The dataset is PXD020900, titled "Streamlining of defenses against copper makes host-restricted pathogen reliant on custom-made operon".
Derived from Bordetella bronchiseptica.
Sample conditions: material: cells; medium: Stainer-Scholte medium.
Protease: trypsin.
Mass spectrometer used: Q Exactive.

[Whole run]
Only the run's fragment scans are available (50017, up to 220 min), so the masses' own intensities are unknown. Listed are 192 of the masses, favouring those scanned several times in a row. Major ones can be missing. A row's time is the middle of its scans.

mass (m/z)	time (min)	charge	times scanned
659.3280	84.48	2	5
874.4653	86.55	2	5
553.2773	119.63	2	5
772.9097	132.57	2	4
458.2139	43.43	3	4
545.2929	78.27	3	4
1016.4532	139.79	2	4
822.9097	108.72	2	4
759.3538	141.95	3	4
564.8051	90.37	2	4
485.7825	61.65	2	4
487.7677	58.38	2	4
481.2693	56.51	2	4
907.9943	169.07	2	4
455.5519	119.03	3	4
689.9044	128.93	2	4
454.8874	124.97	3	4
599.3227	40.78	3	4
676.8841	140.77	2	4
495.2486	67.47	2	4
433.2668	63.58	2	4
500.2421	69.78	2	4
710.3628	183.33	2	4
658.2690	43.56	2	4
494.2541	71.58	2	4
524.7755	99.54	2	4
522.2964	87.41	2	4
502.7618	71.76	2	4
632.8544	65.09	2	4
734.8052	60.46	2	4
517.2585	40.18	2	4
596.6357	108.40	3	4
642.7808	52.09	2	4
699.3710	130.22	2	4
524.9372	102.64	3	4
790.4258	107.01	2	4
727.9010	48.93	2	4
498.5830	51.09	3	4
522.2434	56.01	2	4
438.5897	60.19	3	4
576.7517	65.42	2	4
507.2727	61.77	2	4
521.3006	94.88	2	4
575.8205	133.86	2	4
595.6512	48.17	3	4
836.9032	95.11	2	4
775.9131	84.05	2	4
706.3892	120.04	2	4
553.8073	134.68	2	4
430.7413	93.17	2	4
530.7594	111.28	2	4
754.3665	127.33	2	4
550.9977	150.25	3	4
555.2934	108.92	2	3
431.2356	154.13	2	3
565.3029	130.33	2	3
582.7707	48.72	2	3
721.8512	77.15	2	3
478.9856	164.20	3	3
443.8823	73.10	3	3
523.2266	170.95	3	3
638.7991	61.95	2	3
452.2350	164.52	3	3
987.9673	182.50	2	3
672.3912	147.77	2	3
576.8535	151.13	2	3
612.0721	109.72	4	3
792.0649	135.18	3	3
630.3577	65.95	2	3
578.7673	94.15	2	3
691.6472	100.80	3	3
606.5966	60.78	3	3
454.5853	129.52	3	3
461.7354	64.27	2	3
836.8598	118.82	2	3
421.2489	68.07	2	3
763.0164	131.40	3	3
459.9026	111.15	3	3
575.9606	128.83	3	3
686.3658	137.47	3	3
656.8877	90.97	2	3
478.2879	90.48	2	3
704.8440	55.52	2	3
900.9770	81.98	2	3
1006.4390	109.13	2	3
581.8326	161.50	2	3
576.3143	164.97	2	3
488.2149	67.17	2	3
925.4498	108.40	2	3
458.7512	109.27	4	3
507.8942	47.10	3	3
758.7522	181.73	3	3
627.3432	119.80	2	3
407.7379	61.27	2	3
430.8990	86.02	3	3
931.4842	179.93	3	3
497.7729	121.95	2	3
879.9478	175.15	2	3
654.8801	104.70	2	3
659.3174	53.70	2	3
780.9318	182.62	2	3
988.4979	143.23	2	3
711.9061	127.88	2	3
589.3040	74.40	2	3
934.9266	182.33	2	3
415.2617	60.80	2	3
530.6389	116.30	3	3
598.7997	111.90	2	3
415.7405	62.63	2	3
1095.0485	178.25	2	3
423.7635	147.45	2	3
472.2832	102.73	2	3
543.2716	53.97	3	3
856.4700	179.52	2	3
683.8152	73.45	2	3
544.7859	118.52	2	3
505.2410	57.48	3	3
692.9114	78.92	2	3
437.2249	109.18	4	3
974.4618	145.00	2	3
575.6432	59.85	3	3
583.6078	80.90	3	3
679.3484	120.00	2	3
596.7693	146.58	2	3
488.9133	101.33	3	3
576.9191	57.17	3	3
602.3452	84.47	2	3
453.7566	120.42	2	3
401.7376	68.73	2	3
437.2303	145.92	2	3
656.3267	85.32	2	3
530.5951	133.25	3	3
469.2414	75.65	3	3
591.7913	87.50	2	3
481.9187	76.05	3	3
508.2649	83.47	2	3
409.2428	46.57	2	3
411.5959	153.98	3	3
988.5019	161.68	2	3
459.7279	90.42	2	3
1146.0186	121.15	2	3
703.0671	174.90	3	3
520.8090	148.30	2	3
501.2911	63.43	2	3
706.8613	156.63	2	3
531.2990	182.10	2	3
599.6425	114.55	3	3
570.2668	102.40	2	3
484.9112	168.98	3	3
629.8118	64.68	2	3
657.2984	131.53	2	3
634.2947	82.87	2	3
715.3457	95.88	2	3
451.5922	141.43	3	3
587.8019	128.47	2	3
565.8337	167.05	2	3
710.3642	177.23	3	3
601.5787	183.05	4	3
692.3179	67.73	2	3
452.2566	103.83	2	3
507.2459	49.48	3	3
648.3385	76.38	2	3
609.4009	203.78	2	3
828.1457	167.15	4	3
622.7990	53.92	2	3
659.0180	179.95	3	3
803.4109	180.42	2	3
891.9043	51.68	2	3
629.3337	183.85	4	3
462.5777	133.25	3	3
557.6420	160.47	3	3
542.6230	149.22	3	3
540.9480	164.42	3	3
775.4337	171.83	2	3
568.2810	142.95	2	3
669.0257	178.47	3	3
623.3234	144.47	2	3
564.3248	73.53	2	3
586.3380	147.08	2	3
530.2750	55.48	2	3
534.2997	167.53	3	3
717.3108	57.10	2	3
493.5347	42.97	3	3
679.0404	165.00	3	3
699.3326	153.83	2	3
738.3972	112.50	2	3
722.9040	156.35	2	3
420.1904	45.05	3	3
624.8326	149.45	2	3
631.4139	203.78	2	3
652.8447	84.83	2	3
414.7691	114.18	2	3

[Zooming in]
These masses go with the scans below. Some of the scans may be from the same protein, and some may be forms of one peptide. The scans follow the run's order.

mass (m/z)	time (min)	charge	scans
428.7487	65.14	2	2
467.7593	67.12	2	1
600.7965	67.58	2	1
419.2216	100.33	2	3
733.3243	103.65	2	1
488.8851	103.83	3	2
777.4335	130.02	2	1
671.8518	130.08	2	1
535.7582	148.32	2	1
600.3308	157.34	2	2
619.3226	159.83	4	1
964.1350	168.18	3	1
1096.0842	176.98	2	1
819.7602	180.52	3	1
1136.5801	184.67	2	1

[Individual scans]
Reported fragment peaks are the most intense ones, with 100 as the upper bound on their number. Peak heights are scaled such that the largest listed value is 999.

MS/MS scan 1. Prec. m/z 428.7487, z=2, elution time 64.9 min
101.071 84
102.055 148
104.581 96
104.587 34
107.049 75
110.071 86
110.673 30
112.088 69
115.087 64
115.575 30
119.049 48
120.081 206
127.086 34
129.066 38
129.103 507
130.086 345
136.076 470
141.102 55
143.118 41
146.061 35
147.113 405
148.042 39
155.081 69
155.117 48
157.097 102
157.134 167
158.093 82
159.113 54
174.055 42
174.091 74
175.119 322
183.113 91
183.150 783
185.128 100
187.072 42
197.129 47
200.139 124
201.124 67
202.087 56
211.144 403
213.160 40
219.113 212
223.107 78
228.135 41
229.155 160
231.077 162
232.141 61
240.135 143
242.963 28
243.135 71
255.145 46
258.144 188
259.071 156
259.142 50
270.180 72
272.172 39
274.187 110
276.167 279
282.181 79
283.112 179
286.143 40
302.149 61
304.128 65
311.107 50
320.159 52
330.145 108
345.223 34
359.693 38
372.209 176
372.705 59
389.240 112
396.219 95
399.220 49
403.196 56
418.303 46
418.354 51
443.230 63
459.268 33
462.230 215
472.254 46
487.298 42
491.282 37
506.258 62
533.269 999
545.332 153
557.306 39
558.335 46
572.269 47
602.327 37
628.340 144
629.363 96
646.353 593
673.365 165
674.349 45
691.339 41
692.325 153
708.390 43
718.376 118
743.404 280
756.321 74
Putative peptide: IPLAGETR
Estimated probability: 0.99
Source protein: Glutathione synthetase (gshB, Q7WKF5)
Peak labels: 175.119 = y1 | 276.167 = y2 | 462.230 = y4 | 533.269 = y5 | 646.353 = y6 | 743.404 = y7 | 372.209 = y7++ | 211.144 = b2 | 158.093 = y1-NH3 | 259.142 = y2-NH3 | 223.107 = y4-NH3++ | 628.340 = y6-H2O | 183.150 = a2 | 282.181 = internal-PLA | 102.055 = E immonium | 112.088 = R-NH3 immonium

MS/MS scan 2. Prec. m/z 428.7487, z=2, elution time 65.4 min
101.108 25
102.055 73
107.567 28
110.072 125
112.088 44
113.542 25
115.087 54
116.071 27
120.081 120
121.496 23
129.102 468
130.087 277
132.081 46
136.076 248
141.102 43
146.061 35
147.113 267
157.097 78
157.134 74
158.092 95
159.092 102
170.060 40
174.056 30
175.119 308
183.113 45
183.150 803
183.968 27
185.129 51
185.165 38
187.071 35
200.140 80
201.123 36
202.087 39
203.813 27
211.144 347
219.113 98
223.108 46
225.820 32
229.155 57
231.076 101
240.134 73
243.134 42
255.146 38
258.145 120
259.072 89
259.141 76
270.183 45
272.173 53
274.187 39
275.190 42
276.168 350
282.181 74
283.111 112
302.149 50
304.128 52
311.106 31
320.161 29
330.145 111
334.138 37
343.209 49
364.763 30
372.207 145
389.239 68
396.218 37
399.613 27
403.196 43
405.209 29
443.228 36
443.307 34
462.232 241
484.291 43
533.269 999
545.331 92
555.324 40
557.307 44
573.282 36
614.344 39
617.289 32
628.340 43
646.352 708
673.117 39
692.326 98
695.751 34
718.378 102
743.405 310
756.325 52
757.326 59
The same precursor as scan 1. Shared peaks include that scan's b2, y1, y2, y4, y5, y6, y7 and y7++.
Putative peptide: IPLAGETR
Estimated probability: 0.99
Source protein: Glutathione synthetase (gshB, Q7WKF5)
Peak labels: 175.119 = y1 | 276.168 = y2 | 405.209 = y3 | 462.232 = y4 | 533.269 = y5 | 646.352 = y6 | 743.405 = y7 | 372.207 = y7++ | 211.144 = b2 | 158.092 = y1-NH3 | 259.141 = y2-NH3 | 223.108 = y4-NH3++ | 628.340 = y6-H2O | 183.150 = a2 | 157.134 = internal-LA-CO | 185.129 = internal-LA | 187.071 = internal-GE | 282.181 = internal-PLA | 102.055 = E immonium | 112.088 = R-NH3 immonium

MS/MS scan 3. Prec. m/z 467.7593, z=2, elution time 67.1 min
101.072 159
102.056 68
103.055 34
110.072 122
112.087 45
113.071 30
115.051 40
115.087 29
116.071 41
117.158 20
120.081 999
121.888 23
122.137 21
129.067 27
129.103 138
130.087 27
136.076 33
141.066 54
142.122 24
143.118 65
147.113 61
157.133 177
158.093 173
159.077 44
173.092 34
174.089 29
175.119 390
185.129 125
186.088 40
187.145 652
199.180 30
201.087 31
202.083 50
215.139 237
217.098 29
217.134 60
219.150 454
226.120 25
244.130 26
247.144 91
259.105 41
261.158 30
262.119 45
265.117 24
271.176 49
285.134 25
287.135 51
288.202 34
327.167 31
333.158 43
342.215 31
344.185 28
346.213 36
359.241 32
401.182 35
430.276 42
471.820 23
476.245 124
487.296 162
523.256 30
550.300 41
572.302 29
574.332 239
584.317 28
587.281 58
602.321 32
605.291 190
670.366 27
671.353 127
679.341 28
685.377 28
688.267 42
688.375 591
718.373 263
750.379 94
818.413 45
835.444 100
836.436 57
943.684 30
Putative peptide: VFNSGAAIR
Estimated probability: 0.99
Source protein: Glutathione synthetase (gshB, Q7WKF5)
Peak labels: 175.119 = y1 | 288.202 = y2 | 359.241 = y3 | 430.276 = y4 | 487.296 = y5 | 574.332 = y6 | 688.375 = y7 | 835.444 = y8 | 247.144 = b2 | 158.093 = y1-NH3 | 271.176 = y2-NH3 | 342.215 = y3-NH3 | 670.366 = y7-H2O | 671.353 = y7-NH3 | 818.413 = y8-NH3 | 219.150 = a2 | 101.072 = internal-GA-CO | 129.067 = internal-GA | 157.133 = internal-AI-CO | 174.089 = internal-NS-CO | 185.129 = internal-AI | 202.083 = internal-NS | 259.105 = internal-NSG | 262.119 = internal-FN | 287.135 = internal-SGAA | 112.087 = R-NH3 immonium | 120.081 = F immonium

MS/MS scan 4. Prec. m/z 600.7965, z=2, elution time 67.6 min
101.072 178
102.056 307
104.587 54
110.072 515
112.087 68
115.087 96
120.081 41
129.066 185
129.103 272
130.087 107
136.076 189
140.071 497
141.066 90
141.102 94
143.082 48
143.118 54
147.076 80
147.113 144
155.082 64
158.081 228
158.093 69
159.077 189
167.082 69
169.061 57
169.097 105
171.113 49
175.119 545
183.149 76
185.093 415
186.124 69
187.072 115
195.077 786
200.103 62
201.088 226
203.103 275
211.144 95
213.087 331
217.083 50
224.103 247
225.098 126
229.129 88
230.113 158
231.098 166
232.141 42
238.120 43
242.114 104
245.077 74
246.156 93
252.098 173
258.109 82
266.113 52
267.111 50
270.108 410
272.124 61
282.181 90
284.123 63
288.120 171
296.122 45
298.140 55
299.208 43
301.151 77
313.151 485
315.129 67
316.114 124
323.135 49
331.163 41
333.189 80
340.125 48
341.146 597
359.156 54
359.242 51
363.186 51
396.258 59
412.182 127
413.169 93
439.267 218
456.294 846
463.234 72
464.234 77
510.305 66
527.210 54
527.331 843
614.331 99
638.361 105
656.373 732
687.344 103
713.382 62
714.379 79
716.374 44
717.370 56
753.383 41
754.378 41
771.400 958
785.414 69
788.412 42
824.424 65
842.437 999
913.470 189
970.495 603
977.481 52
Putative peptide: ETGAADEAPLAR
Estimated probability: 0.99
Source protein: Glutathione synthetase (gshB, Q7WKF5)
Peak labels: 175.119 = y1 | 246.156 = y2 | 359.242 = y3 | 456.294 = y4 | 527.331 = y5 | 656.373 = y6 | 771.400 = y7 | 842.437 = y8 | 913.470 = y9 | 970.495 = y10 | 231.098 = b2 | 288.120 = b3 | 359.156 = b4 | 158.093 = y1-NH3 | 229.129 = y2-NH3 | 439.267 = y4-NH3 | 510.305 = y5-NH3 | 638.361 = y6-H2O | 753.383 = y7-H2O | 754.378 = y7-NH3 | 824.424 = y8-H2O | 213.087 = b2-H2O | 270.108 = b3-H2O | 341.146 = b4-H2O | 412.182 = b5-H2O | 527.210 = b6-H2O | 102.056 = a1 | 203.103 = a2 | 331.163 = a4 | 101.072 = internal-GA-CO | 115.087 = internal-AA-CO | 129.066 = internal-GA | 141.066 = internal-TG-H2O | 141.102 = internal-AP-CO | 143.082 = internal-AA | 159.077 = internal-TG | 169.097 = internal-AP | 183.149 = internal-PL-CO | 187.072 = internal-AD | 200.103 = internal-GAA | 201.088 = internal-EA | 211.144 = internal-PL | 217.083 = internal-DE-CO | 230.113 = internal-TGA | 245.077 = internal-DE | 258.109 = internal-AAD | 282.181 = internal-APL | 298.140 = internal-EAP | 301.151 = internal-TGAA | 315.129 = internal-GAAD | 316.114 = internal-ADE | 413.169 = internal-DEAP | 112.087 = R-NH3 immonium

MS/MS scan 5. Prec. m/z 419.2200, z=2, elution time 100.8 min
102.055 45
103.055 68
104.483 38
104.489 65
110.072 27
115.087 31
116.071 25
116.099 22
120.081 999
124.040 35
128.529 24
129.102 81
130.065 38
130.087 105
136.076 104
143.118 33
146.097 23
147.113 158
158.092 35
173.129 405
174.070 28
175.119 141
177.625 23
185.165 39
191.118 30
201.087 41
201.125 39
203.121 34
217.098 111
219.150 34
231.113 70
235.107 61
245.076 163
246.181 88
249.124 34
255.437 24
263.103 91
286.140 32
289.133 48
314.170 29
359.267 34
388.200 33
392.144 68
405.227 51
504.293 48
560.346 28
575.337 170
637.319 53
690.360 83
Putative peptide: FDAVVMR
Estimated probability: 0.99
Source protein: Glutathione synthetase (gshB, Q7WKF5)
Peak labels: 175.119 = y1 | 405.227 = y3 | 504.293 = y4 | 575.337 = y5 | 690.360 = y6 | 263.103 = b2 | 158.092 = y1-NH3 | 289.133 = y2-NH3 | 388.200 = y3-NH3 | 235.107 = a2 | 286.140 = internal-DAV | 120.081 = F immonium

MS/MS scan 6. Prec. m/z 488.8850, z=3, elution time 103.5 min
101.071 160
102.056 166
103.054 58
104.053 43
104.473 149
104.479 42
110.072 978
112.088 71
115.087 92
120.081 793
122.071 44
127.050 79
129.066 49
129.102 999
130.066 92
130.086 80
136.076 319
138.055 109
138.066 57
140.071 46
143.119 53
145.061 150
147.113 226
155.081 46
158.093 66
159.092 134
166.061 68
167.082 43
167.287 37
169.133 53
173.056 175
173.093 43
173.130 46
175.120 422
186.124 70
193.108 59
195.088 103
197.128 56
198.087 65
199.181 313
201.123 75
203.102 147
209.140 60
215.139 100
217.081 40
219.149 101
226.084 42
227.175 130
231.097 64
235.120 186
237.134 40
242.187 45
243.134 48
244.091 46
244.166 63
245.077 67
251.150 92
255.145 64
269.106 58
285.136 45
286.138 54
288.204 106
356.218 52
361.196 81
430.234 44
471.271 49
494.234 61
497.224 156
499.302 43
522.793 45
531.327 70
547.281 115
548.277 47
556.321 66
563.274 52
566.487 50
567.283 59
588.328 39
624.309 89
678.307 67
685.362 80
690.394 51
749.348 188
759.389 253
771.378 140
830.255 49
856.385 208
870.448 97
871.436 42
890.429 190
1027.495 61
Putative peptide: DGADLHGHDWWR
Estimated probability: 0.99
Source protein: Glutathione synthetase (gshB, Q7WKF5)
Peak labels: 175.120 = y1 | 361.196 = y2 | 547.281 = y3 | 856.385 = y6 | 497.224 = y7++ | 173.056 = b2 | 244.091 = b3 | 158.093 = y1-NH3 | 226.084 = b3-H2O | 145.061 = a2 | 110.072 = H immonium | 112.088 = R-NH3 immonium | 159.092 = W immonium

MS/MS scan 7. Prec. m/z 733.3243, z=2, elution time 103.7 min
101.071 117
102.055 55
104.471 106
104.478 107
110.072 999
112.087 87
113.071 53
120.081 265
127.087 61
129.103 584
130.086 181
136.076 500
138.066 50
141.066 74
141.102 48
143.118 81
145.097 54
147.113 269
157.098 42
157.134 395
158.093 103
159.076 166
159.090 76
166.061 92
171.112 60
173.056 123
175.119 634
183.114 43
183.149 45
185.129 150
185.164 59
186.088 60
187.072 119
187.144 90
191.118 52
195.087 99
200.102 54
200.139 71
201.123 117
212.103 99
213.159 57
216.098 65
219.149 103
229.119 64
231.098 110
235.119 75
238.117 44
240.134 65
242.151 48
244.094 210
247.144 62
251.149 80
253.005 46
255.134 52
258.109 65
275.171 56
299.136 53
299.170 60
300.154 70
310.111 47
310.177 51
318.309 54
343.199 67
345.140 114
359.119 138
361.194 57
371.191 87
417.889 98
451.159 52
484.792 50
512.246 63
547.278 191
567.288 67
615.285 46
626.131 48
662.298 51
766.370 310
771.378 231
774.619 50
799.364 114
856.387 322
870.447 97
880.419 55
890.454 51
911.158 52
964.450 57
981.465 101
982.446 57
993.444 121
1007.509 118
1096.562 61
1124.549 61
Putative peptide: DGADLHGHDWWR at M+1
Estimated probability: 0.99
Source protein: Glutathione synthetase (gshB, Q7WKF5)
Peak labels: 175.119 = y1 | 361.194 = y2 | 547.278 = y3 | 662.298 = y4 | 799.364 = y5 | 856.387 = y6 | 993.444 = y7 | 173.056 = b2 | 244.094 = b3 | 359.119 = b4 | 158.093 = y1-NH3 | 216.098 = a3 | 300.154 = internal-ADL | 110.072 = H immonium | 112.087 = R-NH3 immonium | 159.090 = W immonium

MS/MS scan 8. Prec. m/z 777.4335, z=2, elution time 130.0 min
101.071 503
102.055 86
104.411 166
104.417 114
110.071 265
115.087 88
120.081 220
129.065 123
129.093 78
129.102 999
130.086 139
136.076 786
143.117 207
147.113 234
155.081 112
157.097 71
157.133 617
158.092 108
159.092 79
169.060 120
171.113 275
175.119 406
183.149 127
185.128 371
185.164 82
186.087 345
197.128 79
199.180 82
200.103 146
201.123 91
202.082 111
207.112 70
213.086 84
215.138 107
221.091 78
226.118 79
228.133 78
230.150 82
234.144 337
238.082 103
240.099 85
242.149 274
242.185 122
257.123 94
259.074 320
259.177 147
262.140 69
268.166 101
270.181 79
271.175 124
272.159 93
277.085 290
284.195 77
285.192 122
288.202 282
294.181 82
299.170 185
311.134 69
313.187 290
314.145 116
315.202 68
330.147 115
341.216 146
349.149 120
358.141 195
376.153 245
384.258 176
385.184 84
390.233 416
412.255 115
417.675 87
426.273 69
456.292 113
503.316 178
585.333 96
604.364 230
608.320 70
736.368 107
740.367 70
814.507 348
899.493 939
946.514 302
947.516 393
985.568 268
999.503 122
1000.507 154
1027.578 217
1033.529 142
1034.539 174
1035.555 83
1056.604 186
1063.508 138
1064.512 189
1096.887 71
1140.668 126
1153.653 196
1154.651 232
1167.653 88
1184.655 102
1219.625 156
Putative peptide: AIGQQAGNPITIGVSK
Estimated probability: 0.99
Source protein: LPS ABC transporter, LPS-binding protein LptC (lptC, A0ABR4RLP9)
Peak labels: 147.113 = y1 | 234.144 = y2 | 390.233 = y4 | 503.316 = y5 | 604.364 = y6 | 814.507 = y8 | 985.568 = y10 | 1056.604 = y11 | 1184.655 = y12 | 185.128 = b2 | 242.149 = b3 | 740.367 = b8 | 129.102 = y1-H2O | 130.086 = y1-NH3 | 315.202 = y3-H2O | 157.133 = a2 | 257.123 = internal-QAG | 270.181 = internal-IGV | 272.159 = internal-TIG | 299.170 = internal-IGQ | 314.145 = internal-GQQ | 385.184 = internal-GQQA | 101.071 = Q immonium

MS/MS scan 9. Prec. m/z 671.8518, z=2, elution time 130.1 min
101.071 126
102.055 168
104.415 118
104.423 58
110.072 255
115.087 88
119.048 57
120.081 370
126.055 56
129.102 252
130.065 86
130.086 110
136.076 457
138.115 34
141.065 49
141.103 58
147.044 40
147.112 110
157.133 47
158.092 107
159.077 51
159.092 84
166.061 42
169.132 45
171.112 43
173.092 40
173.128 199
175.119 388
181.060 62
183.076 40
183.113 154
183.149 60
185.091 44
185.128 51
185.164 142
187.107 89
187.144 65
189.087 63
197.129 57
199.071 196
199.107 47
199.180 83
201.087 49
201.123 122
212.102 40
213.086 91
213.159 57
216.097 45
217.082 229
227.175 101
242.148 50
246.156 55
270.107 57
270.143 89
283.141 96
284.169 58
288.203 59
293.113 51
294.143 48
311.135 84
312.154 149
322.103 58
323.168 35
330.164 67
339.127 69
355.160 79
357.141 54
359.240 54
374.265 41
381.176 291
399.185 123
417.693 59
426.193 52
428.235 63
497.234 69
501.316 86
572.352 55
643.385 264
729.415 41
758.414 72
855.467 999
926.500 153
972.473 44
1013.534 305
Putative peptide: ESLSAPDAAAAIAR
Estimated probability: 0.99
Source protein: Glycerate kinase (L490_3921, A0ABR4RAT2)
Peak labels: 175.119 = y1 | 246.156 = y2 | 359.240 = y3 | 501.316 = y5 | 572.352 = y6 | 643.385 = y7 | 758.414 = y8 | 855.467 = y9 | 428.235 = y9++ | 926.500 = y10 | 1013.534 = y11 | 217.082 = b2 | 330.164 = b3 | 158.092 = y1-NH3 | 199.071 = b2-H2O | 312.154 = b3-H2O | 399.185 = b4-H2O | 102.055 = a1 | 189.087 = a2 | 355.160 = internal-APDA | 497.234 = internal-PDAAAA

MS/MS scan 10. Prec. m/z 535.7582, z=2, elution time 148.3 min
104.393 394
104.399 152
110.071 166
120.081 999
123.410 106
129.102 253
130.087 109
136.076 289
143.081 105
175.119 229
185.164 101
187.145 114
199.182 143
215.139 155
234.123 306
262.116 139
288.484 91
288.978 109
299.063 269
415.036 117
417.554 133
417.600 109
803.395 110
Putative peptide: not identified

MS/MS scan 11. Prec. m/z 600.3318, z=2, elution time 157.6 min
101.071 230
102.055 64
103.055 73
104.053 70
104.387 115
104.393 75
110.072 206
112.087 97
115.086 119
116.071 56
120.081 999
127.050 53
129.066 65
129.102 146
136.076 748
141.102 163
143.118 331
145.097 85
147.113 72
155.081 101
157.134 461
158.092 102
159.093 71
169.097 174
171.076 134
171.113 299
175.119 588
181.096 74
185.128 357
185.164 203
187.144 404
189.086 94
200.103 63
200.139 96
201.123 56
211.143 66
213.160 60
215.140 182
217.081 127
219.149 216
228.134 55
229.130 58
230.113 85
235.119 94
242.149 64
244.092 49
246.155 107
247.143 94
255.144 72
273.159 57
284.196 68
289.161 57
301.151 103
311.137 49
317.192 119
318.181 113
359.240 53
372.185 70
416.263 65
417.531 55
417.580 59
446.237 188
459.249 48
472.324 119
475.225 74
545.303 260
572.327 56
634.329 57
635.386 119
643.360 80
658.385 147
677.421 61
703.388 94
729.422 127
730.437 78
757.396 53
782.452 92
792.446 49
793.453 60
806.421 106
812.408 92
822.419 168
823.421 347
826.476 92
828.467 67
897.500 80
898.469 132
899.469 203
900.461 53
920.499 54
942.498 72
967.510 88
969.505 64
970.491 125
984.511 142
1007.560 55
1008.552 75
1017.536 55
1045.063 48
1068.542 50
Putative peptide: VALEELELGAR
Estimated probability: 0.90
Source protein: Als operon regulatory protein AlsR (L490_0880, A0ABR4RG54)
Peak labels: 175.119 = y1 | 246.155 = y2 | 416.263 = y4 | 545.303 = y5 | 273.159 = y5++ | 658.385 = y6 | 171.113 = b2 | 284.196 = b3 | 897.500 = b8 | 158.092 = y1-NH3 | 229.130 = y2-NH3 | 898.469 = y8-H2O | 1007.560 = b10-H2O | 143.118 = a2 | 102.055 = E immonium | 112.087 = R-NH3 immonium
Probably co-isolated: ALVLDRDDAPAIVEAAR, 3+, precursor 598.99. Ions: 185.128 = b2 | 317.192 = y3 | 446.237 = y4 | 729.422 = y7 | 826.476 = y8 | 969.505 = b9

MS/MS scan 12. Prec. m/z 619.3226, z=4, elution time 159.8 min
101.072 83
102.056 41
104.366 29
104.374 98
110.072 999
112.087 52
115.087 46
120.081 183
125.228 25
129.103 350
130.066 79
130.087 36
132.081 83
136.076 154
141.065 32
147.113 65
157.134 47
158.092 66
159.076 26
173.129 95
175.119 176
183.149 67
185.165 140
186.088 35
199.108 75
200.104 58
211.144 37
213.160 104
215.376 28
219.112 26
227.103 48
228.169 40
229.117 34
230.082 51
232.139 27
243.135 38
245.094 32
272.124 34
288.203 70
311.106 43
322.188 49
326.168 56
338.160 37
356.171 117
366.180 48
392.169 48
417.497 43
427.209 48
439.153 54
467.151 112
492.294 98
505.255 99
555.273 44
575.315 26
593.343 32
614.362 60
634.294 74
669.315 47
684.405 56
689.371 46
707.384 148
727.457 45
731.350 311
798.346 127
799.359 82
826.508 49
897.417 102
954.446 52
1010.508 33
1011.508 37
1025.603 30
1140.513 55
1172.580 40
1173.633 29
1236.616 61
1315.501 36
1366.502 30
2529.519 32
Putative peptide: AFHAAQGDVIVKPLDGM[Oxidation]GGTGIFR at M+1
Estimated probability: 0.98
Source protein: Glutathione synthetase (gshB, Q7WKF5)
Peak labels: 175.119 = y1 | 322.188 = y2 | 492.294 = y4 | 593.343 = y5 | 707.384 = y7 | 1236.616 = y12 | 219.112 = b2 | 356.171 = b3 | 427.209 = b4 | 798.346 = b8 | 897.417 = b9 | 1010.508 = b10 | 158.092 = y1-NH3 | 689.371 = y7-H2O | 338.160 = b3-H2O | 272.124 = internal-GDV | 326.168 = internal-PLD | 101.072 = Q immonium | 110.072 = H immonium | 112.087 = R-NH3 immonium | 120.081 = F immonium | 1011.508 = b10 isotope

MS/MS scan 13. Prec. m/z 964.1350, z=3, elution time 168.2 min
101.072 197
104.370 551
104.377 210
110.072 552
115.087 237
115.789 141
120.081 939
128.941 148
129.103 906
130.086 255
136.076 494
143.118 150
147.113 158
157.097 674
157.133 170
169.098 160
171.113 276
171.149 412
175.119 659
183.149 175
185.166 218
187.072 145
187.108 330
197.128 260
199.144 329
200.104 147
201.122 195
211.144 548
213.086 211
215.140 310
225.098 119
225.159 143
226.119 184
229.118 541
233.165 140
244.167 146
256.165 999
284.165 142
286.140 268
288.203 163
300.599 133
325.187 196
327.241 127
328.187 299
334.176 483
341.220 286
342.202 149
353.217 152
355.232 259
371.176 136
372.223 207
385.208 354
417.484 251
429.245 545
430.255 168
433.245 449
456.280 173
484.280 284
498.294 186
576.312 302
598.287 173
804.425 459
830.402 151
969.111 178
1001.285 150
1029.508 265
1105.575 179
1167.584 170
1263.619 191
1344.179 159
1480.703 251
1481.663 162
Putative peptide: GVVVEIASDVDN[Deamidated]PLC[Carbamidomethyl]GPHGASHTFGPQK at M+1
Estimated probability: 0.55
Close rivals: GVVVEIASDVDNPLC[Carbamidomethyl]GPHGASHTFGPQK at M+2 (confidence 0.35)
The 1 Da shift has two readings: isotope or deamidation.
Source protein: Glycerate kinase (L490_3921, A0ABR4RAT2)
Peak labels (best match): 147.113 = y1 | 372.223 = y3 | 429.245 = y4 | 576.312 = y5 | 1029.508 = y10 | 1263.619 = y12 | 157.097 = b2 | 256.165 = b3 | 355.232 = b4 | 484.280 = b5 | 130.086 = y1-NH3 | 129.103 = a2 | 327.241 = a4 | 456.280 = a5 | 328.187 = internal-VVE | 342.202 = internal-VEI | 371.176 = internal-PLC[Carbamidomethyl] | 101.072 = Q immonium | 110.072 = H immonium | 120.081 = F immonium

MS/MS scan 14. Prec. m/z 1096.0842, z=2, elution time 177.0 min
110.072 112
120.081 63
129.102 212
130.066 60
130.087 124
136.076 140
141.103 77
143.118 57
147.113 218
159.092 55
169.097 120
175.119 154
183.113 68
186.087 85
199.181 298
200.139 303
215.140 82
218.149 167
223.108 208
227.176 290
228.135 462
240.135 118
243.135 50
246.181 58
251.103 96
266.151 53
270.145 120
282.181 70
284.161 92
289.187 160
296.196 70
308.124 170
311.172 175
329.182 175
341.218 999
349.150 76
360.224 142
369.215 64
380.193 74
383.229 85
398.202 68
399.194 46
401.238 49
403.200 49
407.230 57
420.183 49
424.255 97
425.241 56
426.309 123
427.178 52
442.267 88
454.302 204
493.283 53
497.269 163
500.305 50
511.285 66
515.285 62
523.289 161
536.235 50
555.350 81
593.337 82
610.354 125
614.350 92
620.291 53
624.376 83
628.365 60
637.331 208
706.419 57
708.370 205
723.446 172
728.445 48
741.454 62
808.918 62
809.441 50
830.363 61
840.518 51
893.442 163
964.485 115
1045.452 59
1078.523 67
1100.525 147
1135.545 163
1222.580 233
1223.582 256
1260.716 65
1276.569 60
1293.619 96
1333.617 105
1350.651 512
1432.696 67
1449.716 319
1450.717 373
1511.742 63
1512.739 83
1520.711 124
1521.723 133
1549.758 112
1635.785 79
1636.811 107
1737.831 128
Putative peptide: no reliable match
Several fragments fit a peptide of similar m/z: IINITSVVGASGNAGQANYAAAK, 2+, precursor 1095.58. Ions: 147.113 = y1 | 218.149 = y2 | 227.176 = b2 | 289.187 = y3 | 341.218 = b3 | 360.224 = y4 | 454.302 = b4 | 523.289 = y5 | 555.350 = b5 | 637.331 = y6 | 708.370 = y7 | 741.454 = b7 | 840.518 = b8 | 893.442 = y9 | 964.485 = y10 | 1078.523 = y11 | 1135.545 = y12 | 1222.580 = y13 | 1293.619 = y14 | 1449.716 = y16

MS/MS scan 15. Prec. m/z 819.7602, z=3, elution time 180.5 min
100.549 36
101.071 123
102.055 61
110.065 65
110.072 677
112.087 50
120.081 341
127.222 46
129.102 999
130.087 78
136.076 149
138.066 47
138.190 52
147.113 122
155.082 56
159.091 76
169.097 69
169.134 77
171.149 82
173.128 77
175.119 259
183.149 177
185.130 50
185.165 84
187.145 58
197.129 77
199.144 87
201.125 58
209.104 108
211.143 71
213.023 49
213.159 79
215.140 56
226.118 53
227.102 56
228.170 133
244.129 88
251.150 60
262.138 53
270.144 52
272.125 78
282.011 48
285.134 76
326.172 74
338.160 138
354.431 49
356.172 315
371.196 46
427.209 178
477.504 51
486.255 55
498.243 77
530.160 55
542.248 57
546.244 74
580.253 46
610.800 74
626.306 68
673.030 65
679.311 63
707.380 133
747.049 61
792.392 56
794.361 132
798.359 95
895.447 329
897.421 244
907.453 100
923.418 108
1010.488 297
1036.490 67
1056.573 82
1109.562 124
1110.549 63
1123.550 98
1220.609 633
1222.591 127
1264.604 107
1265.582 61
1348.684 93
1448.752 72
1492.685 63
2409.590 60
Putative peptide: AFHAAQGDVIVKPLDGMGGTGIFR
Estimated probability: 0.99
Source protein: Glutathione synthetase (gshB, Q7WKF5)
Peak labels: 175.119 = y1 | 707.380 = y7 | 895.447 = y9 | 1123.550 = y11 | 1220.609 = y12 | 610.800 = y12++ | 1348.684 = y13 | 356.172 = b3 | 427.209 = b4 | 498.243 = b5 | 626.306 = b6 | 798.359 = b8 | 897.421 = b9 | 1010.488 = b10 | 1109.562 = b11 | 338.160 = b3-H2O | 183.149 = internal-PL-CO | 185.165 = internal-VI-CO | 209.104 = internal-HA | 211.143 = internal-PL | 213.159 = internal-VI | 228.170 = internal-VK | 272.125 = internal-GDV | 285.134 = internal-FH | 326.172 = internal-PLD | 101.071 = Q immonium | 110.072 = H immonium | 112.087 = R-NH3 immonium | 120.081 = F immonium

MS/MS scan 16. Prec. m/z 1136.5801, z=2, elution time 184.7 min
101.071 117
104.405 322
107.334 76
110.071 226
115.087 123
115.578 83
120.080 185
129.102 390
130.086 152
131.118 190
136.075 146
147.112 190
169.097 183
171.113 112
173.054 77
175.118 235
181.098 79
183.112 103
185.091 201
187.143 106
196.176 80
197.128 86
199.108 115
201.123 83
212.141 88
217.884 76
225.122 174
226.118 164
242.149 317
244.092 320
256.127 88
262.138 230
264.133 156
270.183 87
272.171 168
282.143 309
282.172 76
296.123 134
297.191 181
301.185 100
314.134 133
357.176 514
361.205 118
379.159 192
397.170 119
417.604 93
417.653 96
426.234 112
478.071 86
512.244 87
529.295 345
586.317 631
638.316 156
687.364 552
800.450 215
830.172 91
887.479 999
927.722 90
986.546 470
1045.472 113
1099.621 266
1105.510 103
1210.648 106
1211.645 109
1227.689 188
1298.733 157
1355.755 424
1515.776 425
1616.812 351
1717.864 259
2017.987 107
Putative peptide: unidentified

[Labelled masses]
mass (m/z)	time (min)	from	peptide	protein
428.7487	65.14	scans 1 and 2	IPLAGETR	gshB
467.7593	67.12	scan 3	VFNSGAAIR	gshB
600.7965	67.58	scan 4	ETGAADEAPLAR	gshB
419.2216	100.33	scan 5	FDAVVMR	gshB
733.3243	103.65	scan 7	DGADLHGHDWWR at M+1	gshB
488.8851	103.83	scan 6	DGADLHGHDWWR	gshB
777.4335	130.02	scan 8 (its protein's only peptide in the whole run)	AIGQQAGNPITIGVSK	lptC (rests on one peptide)
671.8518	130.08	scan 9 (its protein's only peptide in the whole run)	ESLSAPDAAAAIAR	Glycerate kinase (A0ABR4RAT2) (rests on one peptide)
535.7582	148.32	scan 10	unknown	-
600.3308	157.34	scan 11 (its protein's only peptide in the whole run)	VALEELELGAR	Als operon regulatory protein AlsR (A0ABR4RG54) (rests on one peptide)
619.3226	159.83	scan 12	AFHAAQGDVIVKPLDGM[Oxidation]GGTGIFR at M+1	gshB
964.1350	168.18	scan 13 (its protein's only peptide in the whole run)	GVVVEIASDVDN[Deamidated]PLC[Carbamidomethyl]GPHGASHTFGPQK at M+1 (uncertain)	Glycerate kinase (A0ABR4RAT2) (rests on one peptide)
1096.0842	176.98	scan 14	unknown	-
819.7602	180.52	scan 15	AFHAAQGDVIVKPLDGMGGTGIFR	gshB
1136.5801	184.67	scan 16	unknown	-

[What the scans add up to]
- Scans 1, 2, 3, 4, 5, 6, 7, 12 and 15: 6 peptides of Glutathione synthetase (gshB, Q7WKF5). These scans cover residues 60-90, 116-124, 153-176 and 230-237 of its 318 residues.
- Scans 9 and 13: 2 peptides of Glycerate kinase (L490_3921, A0ABR4RAT2). These scans cover residues 12-25 and 185-212 of its 381 residues.